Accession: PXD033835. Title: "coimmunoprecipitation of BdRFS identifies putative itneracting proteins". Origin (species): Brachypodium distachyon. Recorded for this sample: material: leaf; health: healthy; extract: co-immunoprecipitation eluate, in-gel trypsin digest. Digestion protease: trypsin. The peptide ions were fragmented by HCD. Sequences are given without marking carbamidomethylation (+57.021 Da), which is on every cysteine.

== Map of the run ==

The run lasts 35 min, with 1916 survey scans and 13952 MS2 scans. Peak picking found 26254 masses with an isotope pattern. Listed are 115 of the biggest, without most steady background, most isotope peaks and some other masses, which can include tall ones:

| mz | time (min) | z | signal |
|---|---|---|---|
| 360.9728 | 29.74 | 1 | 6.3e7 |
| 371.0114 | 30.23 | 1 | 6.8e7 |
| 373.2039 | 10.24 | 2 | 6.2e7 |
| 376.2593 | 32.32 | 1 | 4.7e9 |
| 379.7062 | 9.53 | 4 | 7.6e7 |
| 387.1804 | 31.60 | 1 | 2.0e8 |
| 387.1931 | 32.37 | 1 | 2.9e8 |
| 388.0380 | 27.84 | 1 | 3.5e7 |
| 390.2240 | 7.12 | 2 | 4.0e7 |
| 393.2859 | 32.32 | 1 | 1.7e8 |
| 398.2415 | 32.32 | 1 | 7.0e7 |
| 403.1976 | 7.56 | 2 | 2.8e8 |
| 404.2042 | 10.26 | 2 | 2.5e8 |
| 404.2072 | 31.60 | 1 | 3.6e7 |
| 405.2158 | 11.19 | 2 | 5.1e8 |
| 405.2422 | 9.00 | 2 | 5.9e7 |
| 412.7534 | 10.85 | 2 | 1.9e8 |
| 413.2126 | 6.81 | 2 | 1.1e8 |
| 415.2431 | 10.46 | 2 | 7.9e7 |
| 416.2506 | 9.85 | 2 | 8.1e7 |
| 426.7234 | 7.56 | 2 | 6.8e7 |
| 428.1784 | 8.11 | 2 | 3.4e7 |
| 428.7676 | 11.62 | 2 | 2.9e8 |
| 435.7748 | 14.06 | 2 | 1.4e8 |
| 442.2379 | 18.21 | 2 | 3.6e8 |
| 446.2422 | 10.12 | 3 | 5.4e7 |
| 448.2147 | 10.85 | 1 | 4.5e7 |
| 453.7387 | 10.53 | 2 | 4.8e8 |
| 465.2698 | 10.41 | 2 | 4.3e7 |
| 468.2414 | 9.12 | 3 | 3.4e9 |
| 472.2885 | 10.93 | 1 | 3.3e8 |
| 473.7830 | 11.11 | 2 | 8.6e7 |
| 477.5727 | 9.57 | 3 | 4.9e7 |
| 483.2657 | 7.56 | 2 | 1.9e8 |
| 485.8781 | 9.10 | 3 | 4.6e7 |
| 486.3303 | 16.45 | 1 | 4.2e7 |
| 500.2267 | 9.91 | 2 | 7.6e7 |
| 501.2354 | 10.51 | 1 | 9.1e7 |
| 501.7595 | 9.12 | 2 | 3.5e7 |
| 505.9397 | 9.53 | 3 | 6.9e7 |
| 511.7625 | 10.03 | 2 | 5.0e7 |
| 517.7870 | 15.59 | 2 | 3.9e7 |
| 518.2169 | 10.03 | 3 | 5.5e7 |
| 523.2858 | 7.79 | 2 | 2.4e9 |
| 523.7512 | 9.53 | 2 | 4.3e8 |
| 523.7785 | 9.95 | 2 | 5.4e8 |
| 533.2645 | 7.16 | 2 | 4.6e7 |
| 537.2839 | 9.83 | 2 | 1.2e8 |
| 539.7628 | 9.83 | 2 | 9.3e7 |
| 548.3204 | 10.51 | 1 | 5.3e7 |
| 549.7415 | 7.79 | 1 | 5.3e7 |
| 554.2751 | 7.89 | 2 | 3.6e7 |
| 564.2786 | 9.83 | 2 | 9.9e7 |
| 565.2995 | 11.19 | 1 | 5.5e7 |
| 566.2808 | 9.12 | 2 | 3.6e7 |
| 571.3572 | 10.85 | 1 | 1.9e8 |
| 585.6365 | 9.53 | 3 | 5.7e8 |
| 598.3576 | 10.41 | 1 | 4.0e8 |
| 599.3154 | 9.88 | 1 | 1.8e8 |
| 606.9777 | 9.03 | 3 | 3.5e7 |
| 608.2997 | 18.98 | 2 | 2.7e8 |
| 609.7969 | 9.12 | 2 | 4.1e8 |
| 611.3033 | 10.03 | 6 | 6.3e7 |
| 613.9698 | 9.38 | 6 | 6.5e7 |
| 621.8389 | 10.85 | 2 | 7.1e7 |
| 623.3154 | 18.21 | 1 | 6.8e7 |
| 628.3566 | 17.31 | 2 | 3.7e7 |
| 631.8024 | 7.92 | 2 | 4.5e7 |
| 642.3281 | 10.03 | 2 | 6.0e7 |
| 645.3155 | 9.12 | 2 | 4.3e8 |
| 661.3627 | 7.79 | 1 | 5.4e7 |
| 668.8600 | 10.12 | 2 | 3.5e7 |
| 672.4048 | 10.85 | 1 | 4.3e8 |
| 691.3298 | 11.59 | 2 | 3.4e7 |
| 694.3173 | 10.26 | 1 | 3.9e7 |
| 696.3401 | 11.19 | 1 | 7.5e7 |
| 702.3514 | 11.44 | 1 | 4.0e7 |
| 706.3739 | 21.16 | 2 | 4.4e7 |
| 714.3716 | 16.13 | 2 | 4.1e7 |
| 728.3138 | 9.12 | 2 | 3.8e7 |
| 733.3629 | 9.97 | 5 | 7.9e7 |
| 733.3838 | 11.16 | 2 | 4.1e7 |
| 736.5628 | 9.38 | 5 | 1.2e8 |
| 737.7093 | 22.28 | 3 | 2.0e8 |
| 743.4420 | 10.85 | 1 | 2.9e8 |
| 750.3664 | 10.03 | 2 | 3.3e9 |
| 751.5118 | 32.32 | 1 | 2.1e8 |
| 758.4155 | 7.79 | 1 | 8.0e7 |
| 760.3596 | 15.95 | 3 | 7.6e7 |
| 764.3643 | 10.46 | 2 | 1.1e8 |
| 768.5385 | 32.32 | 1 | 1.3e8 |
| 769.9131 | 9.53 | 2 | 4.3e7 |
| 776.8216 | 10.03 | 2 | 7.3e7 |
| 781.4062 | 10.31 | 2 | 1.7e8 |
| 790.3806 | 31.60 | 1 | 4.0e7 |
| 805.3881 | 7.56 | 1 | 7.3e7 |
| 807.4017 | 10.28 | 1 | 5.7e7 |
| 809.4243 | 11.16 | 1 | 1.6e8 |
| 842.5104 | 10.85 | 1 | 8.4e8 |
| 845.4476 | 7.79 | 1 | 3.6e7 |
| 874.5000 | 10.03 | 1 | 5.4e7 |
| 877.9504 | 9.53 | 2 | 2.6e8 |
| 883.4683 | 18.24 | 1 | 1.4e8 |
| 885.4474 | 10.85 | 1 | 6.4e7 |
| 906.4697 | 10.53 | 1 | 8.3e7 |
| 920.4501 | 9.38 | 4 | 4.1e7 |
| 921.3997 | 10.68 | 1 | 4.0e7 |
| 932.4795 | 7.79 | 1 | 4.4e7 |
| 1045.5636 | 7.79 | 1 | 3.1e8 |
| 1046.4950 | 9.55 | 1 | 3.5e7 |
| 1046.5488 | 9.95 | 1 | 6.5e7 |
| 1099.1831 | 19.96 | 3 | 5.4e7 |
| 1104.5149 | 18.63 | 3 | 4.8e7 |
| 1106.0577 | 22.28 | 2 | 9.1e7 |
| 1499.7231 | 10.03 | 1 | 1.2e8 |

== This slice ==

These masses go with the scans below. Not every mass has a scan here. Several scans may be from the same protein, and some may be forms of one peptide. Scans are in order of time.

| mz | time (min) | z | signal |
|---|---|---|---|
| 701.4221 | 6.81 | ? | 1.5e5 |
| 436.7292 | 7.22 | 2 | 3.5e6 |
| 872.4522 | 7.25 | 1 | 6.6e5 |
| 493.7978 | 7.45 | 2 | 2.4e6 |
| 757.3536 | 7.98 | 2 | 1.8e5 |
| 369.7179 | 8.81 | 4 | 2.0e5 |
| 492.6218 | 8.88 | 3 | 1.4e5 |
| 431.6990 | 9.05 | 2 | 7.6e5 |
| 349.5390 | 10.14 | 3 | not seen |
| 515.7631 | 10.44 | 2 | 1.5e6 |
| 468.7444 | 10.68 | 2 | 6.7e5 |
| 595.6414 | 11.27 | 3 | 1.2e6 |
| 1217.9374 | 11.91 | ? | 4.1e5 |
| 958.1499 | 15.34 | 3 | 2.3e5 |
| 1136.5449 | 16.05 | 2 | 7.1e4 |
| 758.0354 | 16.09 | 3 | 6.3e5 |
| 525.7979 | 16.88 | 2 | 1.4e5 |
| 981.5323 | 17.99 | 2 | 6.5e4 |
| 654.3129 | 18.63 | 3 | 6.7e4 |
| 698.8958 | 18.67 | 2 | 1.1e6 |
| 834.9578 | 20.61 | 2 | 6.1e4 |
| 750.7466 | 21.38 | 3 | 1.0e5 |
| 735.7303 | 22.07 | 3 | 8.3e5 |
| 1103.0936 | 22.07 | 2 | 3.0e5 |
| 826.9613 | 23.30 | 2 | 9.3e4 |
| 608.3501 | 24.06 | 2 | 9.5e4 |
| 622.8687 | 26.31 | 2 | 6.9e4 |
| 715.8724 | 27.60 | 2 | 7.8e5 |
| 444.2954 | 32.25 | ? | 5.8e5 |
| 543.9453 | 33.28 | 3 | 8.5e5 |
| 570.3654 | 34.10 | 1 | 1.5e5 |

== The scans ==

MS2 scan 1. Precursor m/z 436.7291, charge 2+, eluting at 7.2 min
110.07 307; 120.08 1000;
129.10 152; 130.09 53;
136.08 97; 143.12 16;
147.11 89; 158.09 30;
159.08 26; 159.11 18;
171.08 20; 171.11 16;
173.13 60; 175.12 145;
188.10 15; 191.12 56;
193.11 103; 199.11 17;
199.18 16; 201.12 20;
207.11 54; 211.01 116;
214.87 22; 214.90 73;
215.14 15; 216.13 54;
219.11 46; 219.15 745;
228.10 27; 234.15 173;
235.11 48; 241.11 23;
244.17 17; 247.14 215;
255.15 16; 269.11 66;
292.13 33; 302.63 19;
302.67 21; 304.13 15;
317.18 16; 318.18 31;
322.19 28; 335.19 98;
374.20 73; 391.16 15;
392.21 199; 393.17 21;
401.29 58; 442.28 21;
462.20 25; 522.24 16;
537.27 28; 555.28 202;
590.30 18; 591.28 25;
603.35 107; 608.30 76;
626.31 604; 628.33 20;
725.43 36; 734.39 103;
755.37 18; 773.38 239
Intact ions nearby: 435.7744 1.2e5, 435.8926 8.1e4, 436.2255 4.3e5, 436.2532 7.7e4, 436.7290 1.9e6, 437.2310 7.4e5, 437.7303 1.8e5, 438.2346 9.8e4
First choice: VFAYGTSK
Confidence: 0.99
From: Plastocyanin-like domain-containing protein (LOC100839694, I1HBL0)
Assigned peaks:
  120.08 Imm-F
  219.15 a2+
  626.31 y6+
  773.38 y7+
  247.14 b2+
  555.28 y5+
  392.21 y4+
  234.15 y2+
  129.10 y1-H2O+
  335.19 y3+
  136.08 Imm-Y
  147.11 y1+
  608.30 y6-H2O+
  374.20 y4-H2O+
  191.12 int(FA-CO)
  216.13 y2-H2O+
  207.11 int(AY-CO)
  130.09 y1-NH3+
  235.11 int(AY)
  219.11 int(FA)
  292.13 int(AYG)
  318.18 b3+
  537.27 y5-H2O+
  159.08 int(GT)
  393.17 int(AYGT)
  755.37 y7-H2O+
  317.18 y3-H2O+

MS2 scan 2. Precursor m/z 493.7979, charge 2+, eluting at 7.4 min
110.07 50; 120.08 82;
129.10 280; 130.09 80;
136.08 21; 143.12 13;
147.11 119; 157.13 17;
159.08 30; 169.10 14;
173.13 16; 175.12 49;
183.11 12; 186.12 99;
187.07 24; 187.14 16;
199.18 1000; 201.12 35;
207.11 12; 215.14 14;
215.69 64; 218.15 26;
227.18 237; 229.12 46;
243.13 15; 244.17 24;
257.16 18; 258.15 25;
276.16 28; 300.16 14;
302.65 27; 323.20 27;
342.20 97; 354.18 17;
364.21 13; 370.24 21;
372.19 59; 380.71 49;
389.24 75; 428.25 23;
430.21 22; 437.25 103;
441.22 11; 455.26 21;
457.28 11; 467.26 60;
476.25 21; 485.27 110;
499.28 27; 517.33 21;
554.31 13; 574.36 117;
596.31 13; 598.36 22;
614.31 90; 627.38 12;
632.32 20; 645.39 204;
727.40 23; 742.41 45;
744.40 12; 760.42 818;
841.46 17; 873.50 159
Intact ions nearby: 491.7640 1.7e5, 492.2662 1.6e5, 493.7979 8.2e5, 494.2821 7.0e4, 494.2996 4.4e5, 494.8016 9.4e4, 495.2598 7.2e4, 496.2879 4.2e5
First choice: LLDAGKLEK
Confidence: 0.99
From: Plastocyanin-like domain-containing protein (LOC100839694, I1HBL0)
Assigned peaks:
  199.18 a2+
  760.42 y7+
  129.10 y1-H2O+
  227.18 b2+
  645.39 y6+
  873.50 y8+
  147.11 y1+
  574.36 y5+
  437.25 y8++
  186.12 int(GK)
  342.20 b3+
  130.09 y1-NH3+
  389.24 y3+
  372.19 int(DAGK)
  380.71 y7++
  229.12 int(LD)
  742.41 y7-H2O+
  201.12 int(LD-CO)
  159.08 int(DA-CO)
  276.16 y2+
  323.20 y6++
  258.15 y2-H2O+
  187.07 int(DA)
  428.25 y8-H2O++
  598.36 b6+
  370.24 int(AGKL)
  517.33 y4+
  257.16 int(AGK)
  243.13 int(LE)
  300.16 int(LDA)
  215.14 int(LE-CO)
  627.38 y6-H2O+

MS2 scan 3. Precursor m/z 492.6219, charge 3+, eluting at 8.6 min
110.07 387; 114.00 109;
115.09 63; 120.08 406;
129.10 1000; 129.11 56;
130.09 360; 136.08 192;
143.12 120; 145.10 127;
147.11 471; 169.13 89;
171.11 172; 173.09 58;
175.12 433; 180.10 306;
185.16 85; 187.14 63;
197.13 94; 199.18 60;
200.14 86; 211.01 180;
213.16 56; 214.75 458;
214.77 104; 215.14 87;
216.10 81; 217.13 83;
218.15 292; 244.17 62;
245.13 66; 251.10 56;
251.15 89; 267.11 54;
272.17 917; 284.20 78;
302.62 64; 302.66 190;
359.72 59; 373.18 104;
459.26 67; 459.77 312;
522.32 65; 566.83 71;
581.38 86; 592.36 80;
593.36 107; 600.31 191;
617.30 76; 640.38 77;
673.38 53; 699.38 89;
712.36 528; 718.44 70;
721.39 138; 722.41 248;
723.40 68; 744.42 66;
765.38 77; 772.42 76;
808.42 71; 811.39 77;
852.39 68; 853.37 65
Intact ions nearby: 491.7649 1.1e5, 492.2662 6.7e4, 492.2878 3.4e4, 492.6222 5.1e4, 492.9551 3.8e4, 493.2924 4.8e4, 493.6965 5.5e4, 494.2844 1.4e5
First choice: KTNPFVAHHLLAK
Confidence: 0.90
From: Small ribosomal subunit protein uS19c (rps19, B3TN90)
Assigned peaks:
  129.10 y1-H2O+
  147.11 y1+
  120.08 Imm-F
  110.07 Imm-H
  130.09 y1-NH3+
  218.15 y2+
  581.38 y5+
  200.14 y2-H2O+
  566.83 y10++
  718.44 y6+
  359.72 y6++

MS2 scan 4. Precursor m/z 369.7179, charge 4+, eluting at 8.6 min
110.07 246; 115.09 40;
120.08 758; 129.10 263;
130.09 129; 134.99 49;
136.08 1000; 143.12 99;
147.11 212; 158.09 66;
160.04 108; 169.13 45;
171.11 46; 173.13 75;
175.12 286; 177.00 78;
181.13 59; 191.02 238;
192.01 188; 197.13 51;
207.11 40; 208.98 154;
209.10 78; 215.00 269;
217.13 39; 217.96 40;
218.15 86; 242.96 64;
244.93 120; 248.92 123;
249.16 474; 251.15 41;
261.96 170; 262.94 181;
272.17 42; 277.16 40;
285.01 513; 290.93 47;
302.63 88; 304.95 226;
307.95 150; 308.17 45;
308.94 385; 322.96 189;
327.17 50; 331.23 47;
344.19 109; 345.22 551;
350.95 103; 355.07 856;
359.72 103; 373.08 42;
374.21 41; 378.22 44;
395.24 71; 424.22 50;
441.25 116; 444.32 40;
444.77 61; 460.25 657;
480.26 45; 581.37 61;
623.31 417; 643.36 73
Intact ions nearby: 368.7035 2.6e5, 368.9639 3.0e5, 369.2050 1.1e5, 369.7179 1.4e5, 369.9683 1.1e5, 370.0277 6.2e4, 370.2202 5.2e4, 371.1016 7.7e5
Same neutral mass as scan 3, in a different charge state and at about the same time. Recurring here: scan 3's y1+, y2+, y5+ and y6++.
First choice: KTNPFVAHHLLAK
Confidence: 0.99
From: Small ribosomal subunit protein uS19c (rps19, B3TN90)
Assigned peaks:
  120.08 Imm-F
  129.10 y1-H2O+
  110.07 Imm-H
  147.11 y1+
  130.09 y1-NH3+
  441.25 b4+
  344.19 b3+
  359.72 y6++
  218.15 y2+
  395.24 y7++
  581.37 y5+
  444.77 y8++
  424.22 b4-NH3+
  327.17 b3-NH3+
  331.23 y3+
  378.22 y10+++
  444.32 y4+

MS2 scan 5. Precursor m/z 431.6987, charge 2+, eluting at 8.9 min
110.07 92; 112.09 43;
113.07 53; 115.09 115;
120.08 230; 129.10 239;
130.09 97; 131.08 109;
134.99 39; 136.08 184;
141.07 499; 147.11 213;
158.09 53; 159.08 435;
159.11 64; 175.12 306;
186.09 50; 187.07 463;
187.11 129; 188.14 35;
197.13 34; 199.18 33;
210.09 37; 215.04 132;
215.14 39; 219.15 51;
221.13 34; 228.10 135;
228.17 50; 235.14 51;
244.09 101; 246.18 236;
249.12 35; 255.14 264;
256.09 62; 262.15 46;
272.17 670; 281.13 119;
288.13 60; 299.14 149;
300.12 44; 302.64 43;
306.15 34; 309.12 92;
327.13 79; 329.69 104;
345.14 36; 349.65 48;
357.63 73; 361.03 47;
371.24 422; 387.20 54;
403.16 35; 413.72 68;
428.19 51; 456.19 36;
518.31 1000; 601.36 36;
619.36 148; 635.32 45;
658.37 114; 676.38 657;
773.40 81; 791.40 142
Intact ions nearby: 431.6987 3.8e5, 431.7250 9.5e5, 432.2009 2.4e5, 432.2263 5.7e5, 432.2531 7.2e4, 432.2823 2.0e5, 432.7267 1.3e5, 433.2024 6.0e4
First choice: none found

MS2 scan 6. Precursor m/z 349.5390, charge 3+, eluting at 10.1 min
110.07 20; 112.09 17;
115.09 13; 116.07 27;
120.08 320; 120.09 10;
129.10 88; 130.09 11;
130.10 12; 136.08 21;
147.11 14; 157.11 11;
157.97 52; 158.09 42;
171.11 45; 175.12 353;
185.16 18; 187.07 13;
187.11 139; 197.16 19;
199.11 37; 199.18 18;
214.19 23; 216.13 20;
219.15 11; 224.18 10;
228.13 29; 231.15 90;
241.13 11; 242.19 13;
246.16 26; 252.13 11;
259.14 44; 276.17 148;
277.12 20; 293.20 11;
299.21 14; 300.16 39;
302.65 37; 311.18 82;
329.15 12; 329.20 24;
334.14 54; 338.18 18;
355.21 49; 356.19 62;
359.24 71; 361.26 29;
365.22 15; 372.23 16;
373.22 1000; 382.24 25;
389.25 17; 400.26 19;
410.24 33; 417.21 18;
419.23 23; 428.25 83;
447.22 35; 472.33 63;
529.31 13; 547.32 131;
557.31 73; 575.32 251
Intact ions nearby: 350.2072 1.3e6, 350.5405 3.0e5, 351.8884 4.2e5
First choice: KLGEFVPTR
Confidence: 0.99
From: Small ribosomal subunit protein uS19c (rps19, B3TN90)
Assigned peaks:
  373.22 y3+
  175.12 y1+
  120.08 Imm-F
  575.32 b5+
  276.17 y2+
  187.11 y3++
  547.32 a5+
  428.25 b4+
  557.31 b5-H2O+
  356.19 y3-NH3+
  334.14 int(GEF)
  355.21 y3-H2O+
  171.11 int(LG)
  259.14 y2-NH3+
  158.09 y1-NH3+
  300.16 int(LGE)
  199.11 int(PT)
  447.22 int(LGEF)
  410.24 b4-H2O+
  228.13 y4-NH3++
  214.19 a2+
  277.12 int(EF)
  400.26 a4+
  112.09 Imm-R-NH3
  299.21 b3+
  187.07 int(GE)
  242.19 b2+
  157.11 y1-H2O+
  224.18 b2-H2O+

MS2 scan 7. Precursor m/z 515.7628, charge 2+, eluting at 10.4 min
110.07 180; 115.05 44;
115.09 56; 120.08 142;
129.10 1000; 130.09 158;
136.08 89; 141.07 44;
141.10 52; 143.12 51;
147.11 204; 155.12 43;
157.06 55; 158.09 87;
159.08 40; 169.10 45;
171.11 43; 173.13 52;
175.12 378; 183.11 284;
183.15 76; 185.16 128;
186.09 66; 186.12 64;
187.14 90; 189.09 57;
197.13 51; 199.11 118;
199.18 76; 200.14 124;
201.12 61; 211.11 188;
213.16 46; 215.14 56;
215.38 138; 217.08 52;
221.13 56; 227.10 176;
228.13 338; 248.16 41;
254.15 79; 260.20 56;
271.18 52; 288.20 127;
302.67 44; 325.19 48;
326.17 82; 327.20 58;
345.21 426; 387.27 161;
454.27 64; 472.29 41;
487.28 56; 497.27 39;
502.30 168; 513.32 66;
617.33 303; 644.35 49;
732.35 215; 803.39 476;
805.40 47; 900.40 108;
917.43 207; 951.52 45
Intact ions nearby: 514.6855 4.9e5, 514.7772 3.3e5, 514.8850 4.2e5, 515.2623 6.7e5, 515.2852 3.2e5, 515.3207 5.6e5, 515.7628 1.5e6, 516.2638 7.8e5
First choice: LNADDDVIR
Confidence: 0.99
From: 30S ribosomal protein S6 alpha, chloroplastic (LOC100828463, I1GKZ6)
Assigned peaks:
  803.39 y7+
  175.12 y1+
  228.13 b2+
  617.33 y5+
  732.35 y6+
  917.43 y8+
  211.11 b2-NH3+
  502.30 y4+
  387.27 y3+
  288.20 y2+
  200.14 a2+
  900.40 y8-NH3+
  158.09 y1-NH3+
  271.18 a3+

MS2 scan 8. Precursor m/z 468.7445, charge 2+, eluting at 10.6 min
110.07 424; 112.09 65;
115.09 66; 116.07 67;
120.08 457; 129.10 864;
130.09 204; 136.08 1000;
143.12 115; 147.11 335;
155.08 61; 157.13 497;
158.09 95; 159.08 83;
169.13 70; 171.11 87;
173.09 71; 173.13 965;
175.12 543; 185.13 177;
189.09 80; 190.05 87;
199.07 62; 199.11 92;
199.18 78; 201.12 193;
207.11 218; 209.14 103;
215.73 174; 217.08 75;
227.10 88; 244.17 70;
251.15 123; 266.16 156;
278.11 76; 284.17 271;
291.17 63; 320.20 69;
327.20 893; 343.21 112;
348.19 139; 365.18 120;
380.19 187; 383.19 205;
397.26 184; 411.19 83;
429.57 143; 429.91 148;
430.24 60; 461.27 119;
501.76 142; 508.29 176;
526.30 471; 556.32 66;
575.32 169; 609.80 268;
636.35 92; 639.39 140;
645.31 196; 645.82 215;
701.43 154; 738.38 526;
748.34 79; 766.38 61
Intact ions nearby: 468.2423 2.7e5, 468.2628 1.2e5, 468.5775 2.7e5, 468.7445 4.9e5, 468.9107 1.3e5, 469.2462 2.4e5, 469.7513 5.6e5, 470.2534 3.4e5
First choice: (-17.03)-QDAIELHK
Confidence: 0.99
From: Annexin (LOC100825553, I1IPX7)
Assigned peaks:
  129.10 y1-H2O+
  526.30 y4+
  110.07 Imm-H
  147.11 y1+
  284.17 y2+
  383.19 a4+
  130.09 y1-NH3+
  397.26 y3+
  508.29 y4-H2O+
  266.16 y2-H2O+
  639.39 y5+
  411.19 b4+
  320.20 y5++
  199.07 a2+

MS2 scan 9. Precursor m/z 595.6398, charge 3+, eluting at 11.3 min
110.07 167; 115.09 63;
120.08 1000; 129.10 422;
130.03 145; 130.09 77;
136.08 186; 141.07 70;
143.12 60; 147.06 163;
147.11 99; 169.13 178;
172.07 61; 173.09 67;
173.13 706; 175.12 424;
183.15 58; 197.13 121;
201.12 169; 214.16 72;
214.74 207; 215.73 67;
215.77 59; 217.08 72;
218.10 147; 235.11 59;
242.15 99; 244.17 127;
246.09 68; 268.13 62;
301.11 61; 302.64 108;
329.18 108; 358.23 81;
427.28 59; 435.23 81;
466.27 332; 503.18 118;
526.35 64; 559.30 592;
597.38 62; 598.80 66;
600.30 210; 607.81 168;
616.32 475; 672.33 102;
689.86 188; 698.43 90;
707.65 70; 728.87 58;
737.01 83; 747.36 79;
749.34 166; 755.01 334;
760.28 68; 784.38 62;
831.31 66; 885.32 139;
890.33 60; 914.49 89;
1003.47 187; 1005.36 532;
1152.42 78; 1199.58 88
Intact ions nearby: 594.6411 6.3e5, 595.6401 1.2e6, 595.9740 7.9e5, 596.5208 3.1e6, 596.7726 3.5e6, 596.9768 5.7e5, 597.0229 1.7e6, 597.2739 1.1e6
First choice: SLQLGSPVTDEGDKNPK
Confidence: 0.90
From: Alpha-ketoglutarate-dependent dioxygenase AlkB-like domain-containing protein (LOC100828230, I1H7L8)
Assigned peaks:
  173.13 a2+
  129.10 y1-H2O+
  600.30 y11++
  1003.47 y9+
  201.12 b2+
  244.17 y2+
  329.18 b3+
  672.33 y13++
  147.11 y1+
  130.09 y1-NH3+
  784.38 y15-NH3++
  728.87 y14++

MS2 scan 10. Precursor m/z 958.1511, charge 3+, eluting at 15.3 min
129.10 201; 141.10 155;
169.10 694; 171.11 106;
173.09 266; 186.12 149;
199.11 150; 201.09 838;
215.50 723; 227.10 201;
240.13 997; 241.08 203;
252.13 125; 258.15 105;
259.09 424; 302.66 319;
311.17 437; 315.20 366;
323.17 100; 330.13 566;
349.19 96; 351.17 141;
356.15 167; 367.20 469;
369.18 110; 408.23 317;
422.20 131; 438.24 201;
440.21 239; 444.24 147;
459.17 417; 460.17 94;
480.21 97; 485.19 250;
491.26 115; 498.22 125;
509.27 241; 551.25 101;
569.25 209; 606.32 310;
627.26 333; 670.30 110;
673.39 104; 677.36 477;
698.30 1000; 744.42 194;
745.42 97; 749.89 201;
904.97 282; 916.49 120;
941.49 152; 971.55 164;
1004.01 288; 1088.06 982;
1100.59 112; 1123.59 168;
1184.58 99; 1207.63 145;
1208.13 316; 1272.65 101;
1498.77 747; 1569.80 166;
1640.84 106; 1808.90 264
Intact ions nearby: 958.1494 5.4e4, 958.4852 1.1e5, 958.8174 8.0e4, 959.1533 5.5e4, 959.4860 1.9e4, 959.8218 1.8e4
First choice: AEEEPAAPAPTPAAAPETAEGAVATKEPAK
Confidence: 0.99
From: Uncharacterized protein (LOC100824270, I1GUX0)
Assigned peaks:
  698.30 b7+
  240.13 int(PAA)
  1088.06 y23++
  201.09 b2+
  1498.77 y15+
  169.10 int(PA)
  330.13 b3+
  367.20 int(PAPT)
  311.17 int(AAPA)
  259.09 int(EE)
  459.17 b4+
  315.20 y3+
  627.26 b6+
  408.23 int(PAAPA)
  1208.13 y26++ M+1
  1004.01 y21++
  904.97 y19++
  173.09 a2+
  485.19 int(EEEP)
  509.27 int(PTPAAA)
  241.08 int(EE-H2O)
  227.10 int(EP)
  129.10 y1-H2O+
  749.89 y15++
  438.24 int(PTPAA)
  744.42 y7+
  1123.59 y24++
  356.15 int(EEP)
  1569.80 y16+
  971.55 y10+
  141.10 int(PA-CO)
  199.11 int(PT)
  444.24 y4+
  1207.63 y26++
  1100.59 y11+
  670.30 a7+
  171.11 int(AV)
  1640.84 y17+
  258.15 int(KE)
  673.39 y6+
  1272.65 y13+

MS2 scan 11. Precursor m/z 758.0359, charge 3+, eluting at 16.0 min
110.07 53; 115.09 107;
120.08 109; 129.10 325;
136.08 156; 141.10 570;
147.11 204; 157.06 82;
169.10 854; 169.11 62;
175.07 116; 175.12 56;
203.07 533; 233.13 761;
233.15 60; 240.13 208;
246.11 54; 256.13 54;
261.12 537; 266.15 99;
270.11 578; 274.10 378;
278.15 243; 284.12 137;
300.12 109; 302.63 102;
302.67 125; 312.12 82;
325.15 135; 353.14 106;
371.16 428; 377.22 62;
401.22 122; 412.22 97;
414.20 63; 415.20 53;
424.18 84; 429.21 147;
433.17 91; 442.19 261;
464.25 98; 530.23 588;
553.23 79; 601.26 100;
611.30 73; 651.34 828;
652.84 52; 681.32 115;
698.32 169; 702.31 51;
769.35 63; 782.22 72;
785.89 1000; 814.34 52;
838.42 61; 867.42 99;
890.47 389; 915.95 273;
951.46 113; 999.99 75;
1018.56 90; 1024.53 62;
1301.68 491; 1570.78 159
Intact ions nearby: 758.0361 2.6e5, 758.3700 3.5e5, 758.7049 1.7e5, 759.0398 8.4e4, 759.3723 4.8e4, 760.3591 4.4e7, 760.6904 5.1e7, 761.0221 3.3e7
First choice: SDAPAPYPGDPGEKPETVSVMK
Confidence: 0.99
From: Plastocyanin-like domain-containing protein (LOC100839694, I1HBL0)
Assigned peaks:
  785.89 y15++
  169.10 int(AP)
  651.34 y12++
  530.23 int(PYPGD)
  270.11 int(PGD)
  141.10 int(AP-CO)
  261.12 y2-NH3+
  203.07 b2+
  1301.68 y12+
  371.16 b4+
  890.47 y8+
  274.10 b3+
  129.10 y1-H2O+
  915.95 y17++
  442.19 b5+
  278.15 y2+
  240.13 int(APA)
  147.11 y1+
  1570.78 y15+
  136.08 Imm-Y
  429.21 int(PAPY)
  284.12 int(DAP)
  175.07 a2+
  353.14 b4-H2O+
  266.15 int(PAP)
  867.42 y16++
  464.25 y4+
  412.22 int(PGEK)
  433.17 int(YPGD)
  1018.56 y9+
  424.18 b5-H2O+
  553.23 int(PGDPGE)
  414.20 a5+
  377.22 y3+
  246.11 a3+
  415.20 int(PYPG)
  702.31 b7+

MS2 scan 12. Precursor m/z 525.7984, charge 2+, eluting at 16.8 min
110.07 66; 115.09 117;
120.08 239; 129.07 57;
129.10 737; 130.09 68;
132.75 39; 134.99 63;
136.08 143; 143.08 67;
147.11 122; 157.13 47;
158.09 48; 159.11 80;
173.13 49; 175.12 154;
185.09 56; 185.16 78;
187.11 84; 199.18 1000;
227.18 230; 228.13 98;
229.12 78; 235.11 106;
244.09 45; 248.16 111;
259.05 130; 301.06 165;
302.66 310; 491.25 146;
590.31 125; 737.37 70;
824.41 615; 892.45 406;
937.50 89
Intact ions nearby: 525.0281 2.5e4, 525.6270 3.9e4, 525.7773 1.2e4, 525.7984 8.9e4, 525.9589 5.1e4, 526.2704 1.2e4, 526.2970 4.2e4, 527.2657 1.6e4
First choice: IISFVNETK
Confidence: 0.99
From: Alpha-ketoglutarate-dependent dioxygenase AlkB-like domain-containing protein (LOC100828230, I1H7L8)
Assigned peaks:
  199.18 a2+
  129.10 y1-H2O+
  824.41 y7+
  120.08 Imm-F
  227.18 b2+
  491.25 y4+
  590.31 y5+
  147.11 y1+
  248.16 y2+
  235.11 int(SF)
  937.50 y8+
  737.37 y6+
  130.09 y1-NH3+
  244.09 int(NE)

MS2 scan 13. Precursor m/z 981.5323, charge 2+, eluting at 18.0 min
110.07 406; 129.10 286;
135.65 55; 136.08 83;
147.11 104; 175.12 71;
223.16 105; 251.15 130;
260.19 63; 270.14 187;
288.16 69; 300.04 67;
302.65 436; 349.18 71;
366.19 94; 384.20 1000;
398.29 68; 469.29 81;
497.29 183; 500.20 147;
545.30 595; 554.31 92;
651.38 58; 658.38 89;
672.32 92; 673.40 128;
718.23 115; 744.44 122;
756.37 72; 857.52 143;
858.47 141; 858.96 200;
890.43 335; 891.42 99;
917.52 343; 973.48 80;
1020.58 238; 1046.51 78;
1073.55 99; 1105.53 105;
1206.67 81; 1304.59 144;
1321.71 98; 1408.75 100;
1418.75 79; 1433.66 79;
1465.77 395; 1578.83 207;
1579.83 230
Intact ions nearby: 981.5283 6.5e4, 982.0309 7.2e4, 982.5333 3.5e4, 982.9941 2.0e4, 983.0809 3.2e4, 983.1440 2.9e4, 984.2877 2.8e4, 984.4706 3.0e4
First choice: FVHLGSDSVYLAKPVSSR
Confidence: 0.99
From: Plastocyanin-like domain-containing protein (LOC100839694, I1HBL0)
Assigned peaks:
  384.20 b3+
  545.30 y5+
  110.07 Imm-H
  1465.77 y14+
  1020.58 y9+
  1579.83 y15+ M+1
  1578.83 y15+
  497.29 b4+
  857.52 y8+
  251.15 int(HL)
  673.40 y6+
  744.44 y7+
  1105.53 b10+
  223.16 int(HL-CO)
  1408.75 y13+
  1321.71 y12+
  366.19 b3-H2O+
  554.31 b5+
  136.08 Imm-Y
  1206.67 y11+
  469.29 a4+
  756.37 b7+
  175.12 y1+
  349.18 y3+

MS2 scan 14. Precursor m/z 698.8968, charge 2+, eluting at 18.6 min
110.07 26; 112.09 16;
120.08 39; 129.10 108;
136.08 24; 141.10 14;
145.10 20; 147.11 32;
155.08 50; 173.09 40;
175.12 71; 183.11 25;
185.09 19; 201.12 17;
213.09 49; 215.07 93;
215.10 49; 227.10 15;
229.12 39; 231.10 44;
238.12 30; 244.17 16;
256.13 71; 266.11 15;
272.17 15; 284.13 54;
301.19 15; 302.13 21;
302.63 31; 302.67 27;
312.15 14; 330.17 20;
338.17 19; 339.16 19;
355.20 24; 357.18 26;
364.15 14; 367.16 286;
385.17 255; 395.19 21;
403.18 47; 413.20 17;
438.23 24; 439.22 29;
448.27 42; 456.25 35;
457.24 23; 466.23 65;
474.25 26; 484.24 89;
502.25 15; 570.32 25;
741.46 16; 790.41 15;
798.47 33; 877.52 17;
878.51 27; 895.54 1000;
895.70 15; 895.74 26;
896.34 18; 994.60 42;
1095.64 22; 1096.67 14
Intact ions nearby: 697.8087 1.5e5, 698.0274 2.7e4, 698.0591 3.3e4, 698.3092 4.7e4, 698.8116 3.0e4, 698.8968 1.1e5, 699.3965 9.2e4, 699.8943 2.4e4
First choice: ETATVPGPTIIAAR
Confidence: 0.99
From: Plastocyanin-like domain-containing protein (LOC100839694, I1HBL0)
Assigned peaks:
  895.54 y9+
  385.17 b4-H2O+
  484.24 b5-H2O+
  175.12 y1+
  256.13 int(GPT)
  284.13 b3-H2O+
  155.08 int(PG)
  213.09 b2-H2O+
  403.18 b4+
  231.10 b2+
  994.60 y10+
  448.27 y9++
  173.09 int(TA)
  798.47 y8+
  238.12 int(GPT-H2O)
  878.51 y9-NH3+
  474.25 a5+
  183.11 int(TV-H2O)
  355.20 int(TVPG)
  302.13 b3+
  145.10 int(TA-CO)
  201.12 int(TV)
  877.52 y9-H2O+
  112.09 Imm-R-NH3
  741.46 y7+
  502.25 b5+

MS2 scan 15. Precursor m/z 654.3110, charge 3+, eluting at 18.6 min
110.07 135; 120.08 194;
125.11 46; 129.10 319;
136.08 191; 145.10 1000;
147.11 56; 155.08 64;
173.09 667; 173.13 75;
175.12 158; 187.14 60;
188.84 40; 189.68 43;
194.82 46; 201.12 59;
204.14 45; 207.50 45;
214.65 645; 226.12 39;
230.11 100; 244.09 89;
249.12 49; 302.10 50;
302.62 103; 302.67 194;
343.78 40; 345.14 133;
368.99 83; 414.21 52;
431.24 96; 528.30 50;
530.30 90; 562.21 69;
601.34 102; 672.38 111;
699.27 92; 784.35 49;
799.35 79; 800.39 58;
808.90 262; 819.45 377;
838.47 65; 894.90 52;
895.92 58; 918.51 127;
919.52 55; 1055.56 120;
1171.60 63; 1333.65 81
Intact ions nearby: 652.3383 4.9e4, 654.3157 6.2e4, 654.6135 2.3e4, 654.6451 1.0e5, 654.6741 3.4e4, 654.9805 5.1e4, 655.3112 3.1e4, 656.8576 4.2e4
First choice: TAGDPGEYDHVFAAVQQR
Confidence: 0.99
From: Alpha-ketoglutarate-dependent dioxygenase AlkB-like domain-containing protein (LOC100828230, I1H7L8)
Assigned peaks:
  145.10 a2+
  173.09 b2+
  819.45 y7+
  808.90 y14++
  120.08 Imm-F
  136.08 Imm-Y
  175.12 y1+
  110.07 Imm-H
  345.14 b4+
  918.51 y8+
  1055.56 y9+
  672.38 y6+
  601.34 y5+
  230.11 b3+
  431.24 y3+
  699.27 int(PGEYDH)
  530.30 y4+
  244.09 int(AGD)
  1333.65 y11+
  562.21 int(PGEYD)
  155.08 b2-H2O+
  800.39 y14-NH3++
  414.21 y3-NH3+
  528.30 y9++

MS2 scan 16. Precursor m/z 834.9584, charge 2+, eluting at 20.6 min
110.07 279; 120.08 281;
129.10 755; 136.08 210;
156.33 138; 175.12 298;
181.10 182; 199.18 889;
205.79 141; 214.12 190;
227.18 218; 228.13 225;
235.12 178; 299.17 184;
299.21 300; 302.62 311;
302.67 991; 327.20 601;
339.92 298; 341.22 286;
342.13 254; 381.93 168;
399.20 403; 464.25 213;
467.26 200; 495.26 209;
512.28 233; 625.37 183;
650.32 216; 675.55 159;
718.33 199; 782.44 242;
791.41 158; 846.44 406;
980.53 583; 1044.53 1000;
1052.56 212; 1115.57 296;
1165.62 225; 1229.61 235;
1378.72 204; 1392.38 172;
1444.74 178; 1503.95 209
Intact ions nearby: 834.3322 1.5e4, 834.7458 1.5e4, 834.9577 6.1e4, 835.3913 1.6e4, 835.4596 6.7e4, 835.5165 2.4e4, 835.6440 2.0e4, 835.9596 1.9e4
First choice: IIGGVNAPTPVGELGM(+15.99)K
Confidence: 0.99
From: Riboflavin biosynthesis protein PYRR, chloroplastic (LOC100843272, A0A0Q3IFR2)
Assigned peaks:
  1044.53 y10+
  199.18 a2+
  129.10 y1-H2O+
  327.20 int(IGGV)
  980.53 y10-CH4SO+
  846.44 y8+
  1115.57 y11+
  341.22 b4+
  782.44 y8-CH4SO+
  1229.61 y12+
  1165.62 y12-CH4SO+
  228.13 int(IGG)
  227.18 b2+
  650.32 y6+
  464.25 y4+
  1378.72 y15-CH4SO+
  214.12 int(GGV)
  625.37 b7+

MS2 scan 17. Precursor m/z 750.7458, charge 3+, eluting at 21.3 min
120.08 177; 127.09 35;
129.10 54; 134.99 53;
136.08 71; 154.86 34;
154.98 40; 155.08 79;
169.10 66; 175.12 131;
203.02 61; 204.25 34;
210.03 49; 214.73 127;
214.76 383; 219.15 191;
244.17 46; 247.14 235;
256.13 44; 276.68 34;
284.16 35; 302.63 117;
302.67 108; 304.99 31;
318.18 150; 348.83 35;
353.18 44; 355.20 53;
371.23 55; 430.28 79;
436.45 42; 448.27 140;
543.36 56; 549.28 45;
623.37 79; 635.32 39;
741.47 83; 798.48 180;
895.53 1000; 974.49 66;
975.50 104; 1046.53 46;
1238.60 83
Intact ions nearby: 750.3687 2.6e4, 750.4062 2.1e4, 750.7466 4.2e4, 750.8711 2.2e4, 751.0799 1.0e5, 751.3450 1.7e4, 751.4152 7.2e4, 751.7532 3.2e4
Against scan 14, this peptide measures about 853.44 Da heavier. Shared peaks include scan 14's y1+, y7+, y8+, y9+ and y9++.
First choice: VFAYGTSKETATVPGPTIIAAR
Confidence: 0.90
From: Plastocyanin-like domain-containing protein (LOC100839694, I1HBL0)
Assigned peaks:
  895.53 y9+
  247.14 b2+
  219.15 a2+
  798.48 y8+
  120.08 Imm-F
  318.18 b3+
  448.27 y9++
  175.12 y1+
  1238.60 b12-H2O+
  741.47 y7+
  155.08 int(PG)
  430.28 y4+
  136.08 Imm-Y
  543.36 y5+
  371.23 y7++
  355.20 int(TVPG)
  353.18 int(PGPT)
  256.13 int(GPT)
  127.09 int(PG-CO)

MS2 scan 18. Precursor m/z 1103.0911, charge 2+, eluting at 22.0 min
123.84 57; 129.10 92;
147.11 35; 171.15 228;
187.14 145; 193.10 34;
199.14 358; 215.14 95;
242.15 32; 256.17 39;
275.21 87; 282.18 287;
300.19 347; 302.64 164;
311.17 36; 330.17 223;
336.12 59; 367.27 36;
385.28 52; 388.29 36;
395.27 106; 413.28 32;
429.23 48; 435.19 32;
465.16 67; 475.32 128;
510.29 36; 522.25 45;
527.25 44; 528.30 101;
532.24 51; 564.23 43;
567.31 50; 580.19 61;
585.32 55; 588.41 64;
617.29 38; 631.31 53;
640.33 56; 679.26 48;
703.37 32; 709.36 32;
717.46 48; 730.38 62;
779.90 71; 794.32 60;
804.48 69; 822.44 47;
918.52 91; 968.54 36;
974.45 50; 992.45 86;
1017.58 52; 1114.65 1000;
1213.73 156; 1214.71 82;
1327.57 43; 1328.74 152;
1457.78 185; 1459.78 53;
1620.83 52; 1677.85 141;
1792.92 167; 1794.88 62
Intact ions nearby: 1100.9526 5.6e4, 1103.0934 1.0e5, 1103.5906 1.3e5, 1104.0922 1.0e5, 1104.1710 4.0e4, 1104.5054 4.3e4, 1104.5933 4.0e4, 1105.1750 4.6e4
First choice: VVTIDGYEDVPVNSELSLKK
Confidence: 0.99
From: Oryzain alpha chain (LOC100831807, I1J2L7)
Assigned peaks:
  1114.65 y10+
  199.14 b2+
  300.19 b3+
  282.18 b3-H2O+
  171.15 a2+
  330.17 int(TID)
  1457.78 y13+
  1792.92 y16+
  1213.73 y11+
  1328.74 y12+
  187.14 int(TI-CO)
  1677.85 y15+
  475.32 y4+
  395.27 b4-H2O+
  528.30 b5+
  215.14 int(TI)
  129.10 y1-H2O+
  918.52 y8+
  275.21 y2+
  992.45 b9+
  804.48 y7+
  465.16 int(DGYE)
  588.41 y5+
  730.38 b7-H2O+
  336.12 int(DGY)
  640.33 int(PVNSEL)
  585.32 b6+
  1620.83 y14+
  385.28 a4+
  1017.58 y9+
  567.31 b6-H2O+
  974.45 b9-H2O+
  429.23 int(VTID)
  717.46 y6+
  527.25 int(PVNSE)
  388.29 y3+
  510.29 b5-H2O+
  311.17 int(PVN)
  147.11 y1+
  413.28 b4+

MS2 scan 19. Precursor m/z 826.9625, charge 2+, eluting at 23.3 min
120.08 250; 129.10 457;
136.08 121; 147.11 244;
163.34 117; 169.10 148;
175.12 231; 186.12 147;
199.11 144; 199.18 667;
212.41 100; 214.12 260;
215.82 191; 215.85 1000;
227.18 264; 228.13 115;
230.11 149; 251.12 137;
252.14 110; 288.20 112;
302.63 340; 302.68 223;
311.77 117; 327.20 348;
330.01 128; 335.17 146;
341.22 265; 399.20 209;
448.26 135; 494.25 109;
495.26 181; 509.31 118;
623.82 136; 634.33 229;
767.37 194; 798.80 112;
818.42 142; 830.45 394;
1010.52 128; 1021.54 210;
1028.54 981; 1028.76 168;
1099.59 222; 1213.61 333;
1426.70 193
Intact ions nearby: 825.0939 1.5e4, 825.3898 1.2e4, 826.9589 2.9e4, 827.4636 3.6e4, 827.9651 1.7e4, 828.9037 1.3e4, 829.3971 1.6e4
Against scan 16, the neutral mass is about 15.99 Da lighter. Recurring here: that scan's b2+ and b4+. Shifted by that mass: that scan's y4+ to 448.26, y6+ to 634.33, y8+ to 830.45, y10+ to 1028.54, y11+ to 1099.59.
First choice: IIGGVNAPTPVGELGMK
Confidence: 0.99
From: Riboflavin biosynthesis protein PYRR, chloroplastic (LOC100843272, A0A0Q3IFR2)
Assigned peaks:
  1028.54 y10+
  199.18 a2+
  129.10 y1-H2O+
  830.45 y8+
  327.20 int(IGGV)
  1213.61 y12+
  341.22 b4+
  227.18 b2+
  214.12 int(GGV)
  147.11 y1+
  634.33 y6+
  1099.59 y11+
  335.17 y3+
  448.26 y4+
  1010.52 y10-H2O+
  228.13 int(IGG)

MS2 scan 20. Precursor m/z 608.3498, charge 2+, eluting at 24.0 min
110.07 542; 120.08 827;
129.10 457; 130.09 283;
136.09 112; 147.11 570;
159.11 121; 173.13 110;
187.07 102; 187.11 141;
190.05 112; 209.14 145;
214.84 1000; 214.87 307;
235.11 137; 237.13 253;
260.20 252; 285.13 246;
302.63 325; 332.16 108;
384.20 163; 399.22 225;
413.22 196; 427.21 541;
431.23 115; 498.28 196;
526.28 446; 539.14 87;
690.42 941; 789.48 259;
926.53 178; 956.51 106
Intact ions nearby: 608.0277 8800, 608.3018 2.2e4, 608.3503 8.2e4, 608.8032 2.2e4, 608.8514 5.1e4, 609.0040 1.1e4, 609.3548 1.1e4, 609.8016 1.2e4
First choice: AAFHVPFSVLK
Confidence: 0.99
From: Riboflavin biosynthesis protein PYRR, chloroplastic (LOC100843272, A0A0Q3IFR2)
Assigned peaks:
  690.42 y6+
  120.08 Imm-F
  147.11 y1+
  110.07 Imm-H
  427.21 b4+
  129.10 y1-H2O+
  526.28 b5+
  130.09 y1-NH3+
  789.48 y7+
  237.13 int(HV)
  260.20 y2+
  285.13 int(FH)
  399.22 a4+
  498.28 a5+
  926.53 y8+
  384.20 int(FHV)
  209.14 int(HV-CO)
  187.11 int(SV)
  235.11 int(FS)
  159.11 int(SV-CO)
  431.23 int(VPFS)
  332.16 int(PFS)
  956.51 b9+

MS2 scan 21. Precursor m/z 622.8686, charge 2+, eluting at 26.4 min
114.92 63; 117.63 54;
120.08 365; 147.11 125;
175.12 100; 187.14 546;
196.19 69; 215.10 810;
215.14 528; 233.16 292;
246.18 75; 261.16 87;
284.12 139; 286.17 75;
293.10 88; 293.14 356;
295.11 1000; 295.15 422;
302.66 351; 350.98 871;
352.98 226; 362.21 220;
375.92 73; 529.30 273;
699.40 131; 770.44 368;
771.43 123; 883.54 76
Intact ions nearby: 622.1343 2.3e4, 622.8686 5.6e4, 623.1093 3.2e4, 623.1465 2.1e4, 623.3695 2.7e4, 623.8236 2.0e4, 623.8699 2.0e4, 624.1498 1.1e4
First choice: TLFIAGLPADVK
Confidence: 0.99
From: RRM domain-containing protein (LOC100834562, A0A0Q3H301)
Assigned peaks:
  187.14 a2+
  215.14 b2+
  770.44 y8+
  120.08 Imm-F
  529.30 y5+
  362.21 b3+
  284.12 int(PAD)
  699.40 y7+
  147.11 y1+
  246.18 y2+

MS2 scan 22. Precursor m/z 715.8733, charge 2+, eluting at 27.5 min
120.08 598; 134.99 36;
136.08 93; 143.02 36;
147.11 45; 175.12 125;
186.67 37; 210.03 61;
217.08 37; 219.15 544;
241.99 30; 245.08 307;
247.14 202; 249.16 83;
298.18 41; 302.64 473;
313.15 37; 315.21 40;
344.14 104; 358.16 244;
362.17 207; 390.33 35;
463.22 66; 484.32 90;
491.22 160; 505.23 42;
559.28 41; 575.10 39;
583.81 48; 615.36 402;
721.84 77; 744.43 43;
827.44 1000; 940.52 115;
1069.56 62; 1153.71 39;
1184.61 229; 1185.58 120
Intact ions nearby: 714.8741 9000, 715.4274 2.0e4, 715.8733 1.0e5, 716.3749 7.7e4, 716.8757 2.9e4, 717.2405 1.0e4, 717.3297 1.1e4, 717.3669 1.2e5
First choice: FVDELPDMPVLR
Confidence: 0.99
From: Plastocyanin-like domain-containing protein (LOC100839694, I1HBL0)
Assigned peaks:
  827.44 y7+
  120.08 Imm-F
  219.15 a2+
  615.36 y5+
  245.08 int(DE)
  358.16 int(DEL)
  1184.61 y10+
  362.17 b3+
  247.14 b2+
  491.22 b4+
  175.12 y1+
  940.52 y8+
  344.14 int(VDE)
  484.32 y4+
  463.22 a4+
  1069.56 y9+

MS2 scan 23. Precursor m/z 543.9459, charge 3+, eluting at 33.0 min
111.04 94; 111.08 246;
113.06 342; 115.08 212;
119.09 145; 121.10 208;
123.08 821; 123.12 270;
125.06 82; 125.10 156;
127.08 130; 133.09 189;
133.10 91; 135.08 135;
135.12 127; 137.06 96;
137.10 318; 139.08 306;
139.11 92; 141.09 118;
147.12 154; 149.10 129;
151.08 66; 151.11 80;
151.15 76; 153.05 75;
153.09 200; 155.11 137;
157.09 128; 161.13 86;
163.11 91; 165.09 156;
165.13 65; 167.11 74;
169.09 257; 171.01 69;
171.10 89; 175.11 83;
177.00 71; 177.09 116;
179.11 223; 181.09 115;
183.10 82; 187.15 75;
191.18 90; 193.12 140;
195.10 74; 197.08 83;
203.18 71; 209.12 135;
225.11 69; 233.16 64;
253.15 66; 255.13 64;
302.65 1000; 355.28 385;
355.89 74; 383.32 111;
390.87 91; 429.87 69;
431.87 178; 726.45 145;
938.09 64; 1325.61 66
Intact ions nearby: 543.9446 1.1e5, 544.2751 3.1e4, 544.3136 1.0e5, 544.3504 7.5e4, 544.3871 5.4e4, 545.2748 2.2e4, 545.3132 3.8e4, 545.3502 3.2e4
First choice: unidentified

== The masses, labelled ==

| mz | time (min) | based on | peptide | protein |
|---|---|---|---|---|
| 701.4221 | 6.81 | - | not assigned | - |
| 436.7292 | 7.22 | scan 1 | VFAYGTSK | Plastocyanin-like domain-containing protein (I1HBL0) |
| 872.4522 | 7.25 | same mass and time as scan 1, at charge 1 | VFAYGTSK | Plastocyanin-like domain-containing protein (I1HBL0) |
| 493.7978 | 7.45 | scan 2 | LLDAGKLEK | Plastocyanin-like domain-containing protein (I1HBL0) |
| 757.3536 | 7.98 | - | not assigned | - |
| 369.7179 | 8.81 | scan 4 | KTNPFVAHHLLAK | rps19 |
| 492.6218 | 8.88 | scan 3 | KTNPFVAHHLLAK | rps19 |
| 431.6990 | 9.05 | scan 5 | not assigned | - |
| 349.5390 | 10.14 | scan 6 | KLGEFVPTR | rps19 |
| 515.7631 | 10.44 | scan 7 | LNADDDVIR | 30S ribosomal protein S6 alpha, chloroplastic (I1GKZ6) |
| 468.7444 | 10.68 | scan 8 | (-17.03)-QDAIELHK | Annexin (I1IPX7) |
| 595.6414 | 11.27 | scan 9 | SLQLGSPVTDEGDKNPK | Alpha-ketoglutarate-dependent dioxygenase AlkB-like domain-containing protein (I1H7L8) |
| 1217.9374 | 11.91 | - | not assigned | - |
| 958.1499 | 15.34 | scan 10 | AEEEPAAPAPTPAAAPETAEGAVATKEPAK | Uncharacterized protein (I1GUX0) |
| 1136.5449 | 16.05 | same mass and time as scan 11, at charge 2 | SDAPAPYPGDPGEKPETVSVMK | Plastocyanin-like domain-containing protein (I1HBL0) |
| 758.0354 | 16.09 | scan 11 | SDAPAPYPGDPGEKPETVSVMK | Plastocyanin-like domain-containing protein (I1HBL0) |
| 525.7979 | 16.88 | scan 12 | IISFVNETK | Alpha-ketoglutarate-dependent dioxygenase AlkB-like domain-containing protein (I1H7L8) |
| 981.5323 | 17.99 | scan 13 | FVHLGSDSVYLAKPVSSR | Plastocyanin-like domain-containing protein (I1HBL0) |
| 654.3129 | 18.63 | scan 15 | TAGDPGEYDHVFAAVQQR | Alpha-ketoglutarate-dependent dioxygenase AlkB-like domain-containing protein (I1H7L8) |
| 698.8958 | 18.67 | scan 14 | ETATVPGPTIIAAR | Plastocyanin-like domain-containing protein (I1HBL0) |
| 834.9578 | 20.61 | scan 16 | IIGGVNAPTPVGELGM(+15.99)K | Riboflavin biosynthesis protein PYRR, chloroplastic (A0A0Q3IFR2) |
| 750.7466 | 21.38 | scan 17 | VFAYGTSKETATVPGPTIIAAR | Plastocyanin-like domain-containing protein (I1HBL0) |
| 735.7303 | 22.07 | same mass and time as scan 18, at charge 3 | VVTIDGYEDVPVNSELSLKK | Oryzain alpha chain (I1J2L7) |
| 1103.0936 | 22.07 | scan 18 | VVTIDGYEDVPVNSELSLKK | Oryzain alpha chain (I1J2L7) |
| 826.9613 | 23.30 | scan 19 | IIGGVNAPTPVGELGMK | Riboflavin biosynthesis protein PYRR, chloroplastic (A0A0Q3IFR2) |
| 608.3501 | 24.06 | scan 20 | AAFHVPFSVLK | Riboflavin biosynthesis protein PYRR, chloroplastic (A0A0Q3IFR2) |
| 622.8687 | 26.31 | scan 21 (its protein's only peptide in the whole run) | TLFIAGLPADVK | RRM domain-containing protein (A0A0Q3H301) (rests on one peptide) |
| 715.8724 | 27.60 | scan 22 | FVDELPDMPVLR | Plastocyanin-like domain-containing protein (I1HBL0) |
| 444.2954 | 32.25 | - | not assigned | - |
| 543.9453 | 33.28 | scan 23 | not assigned | - |
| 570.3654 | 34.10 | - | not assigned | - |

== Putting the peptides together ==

- Scans 1, 2, 11, 13, 14, 17 and 22: 7 peptides of Plastocyanin-like domain-containing protein (LOC100839694, I1HBL0). These scans cover residues 33-53, 88-109, 315-332 and 362-383 of its 615 residues.
- Scans 3, 4 and 6: 2 peptides of Small ribosomal subunit protein uS19c (rps19, B3TN90). These scans cover residues 5-17 and 69-77 of its 93 residues.
- Scans 9, 12 and 15: 3 peptides of Alpha-ketoglutarate-dependent dioxygenase AlkB-like domain-containing protein (LOC100828230, I1H7L8). These scans cover residues 63-80, 193-209 and 259-267 of its 669 residues.
- Scans 16, 19 and 20: 2 peptides of Riboflavin biosynthesis protein PYRR, chloroplastic (LOC100843272, A0A0Q3IFR2). These scans cover residues 199-209 and 378-394 of its 619 residues.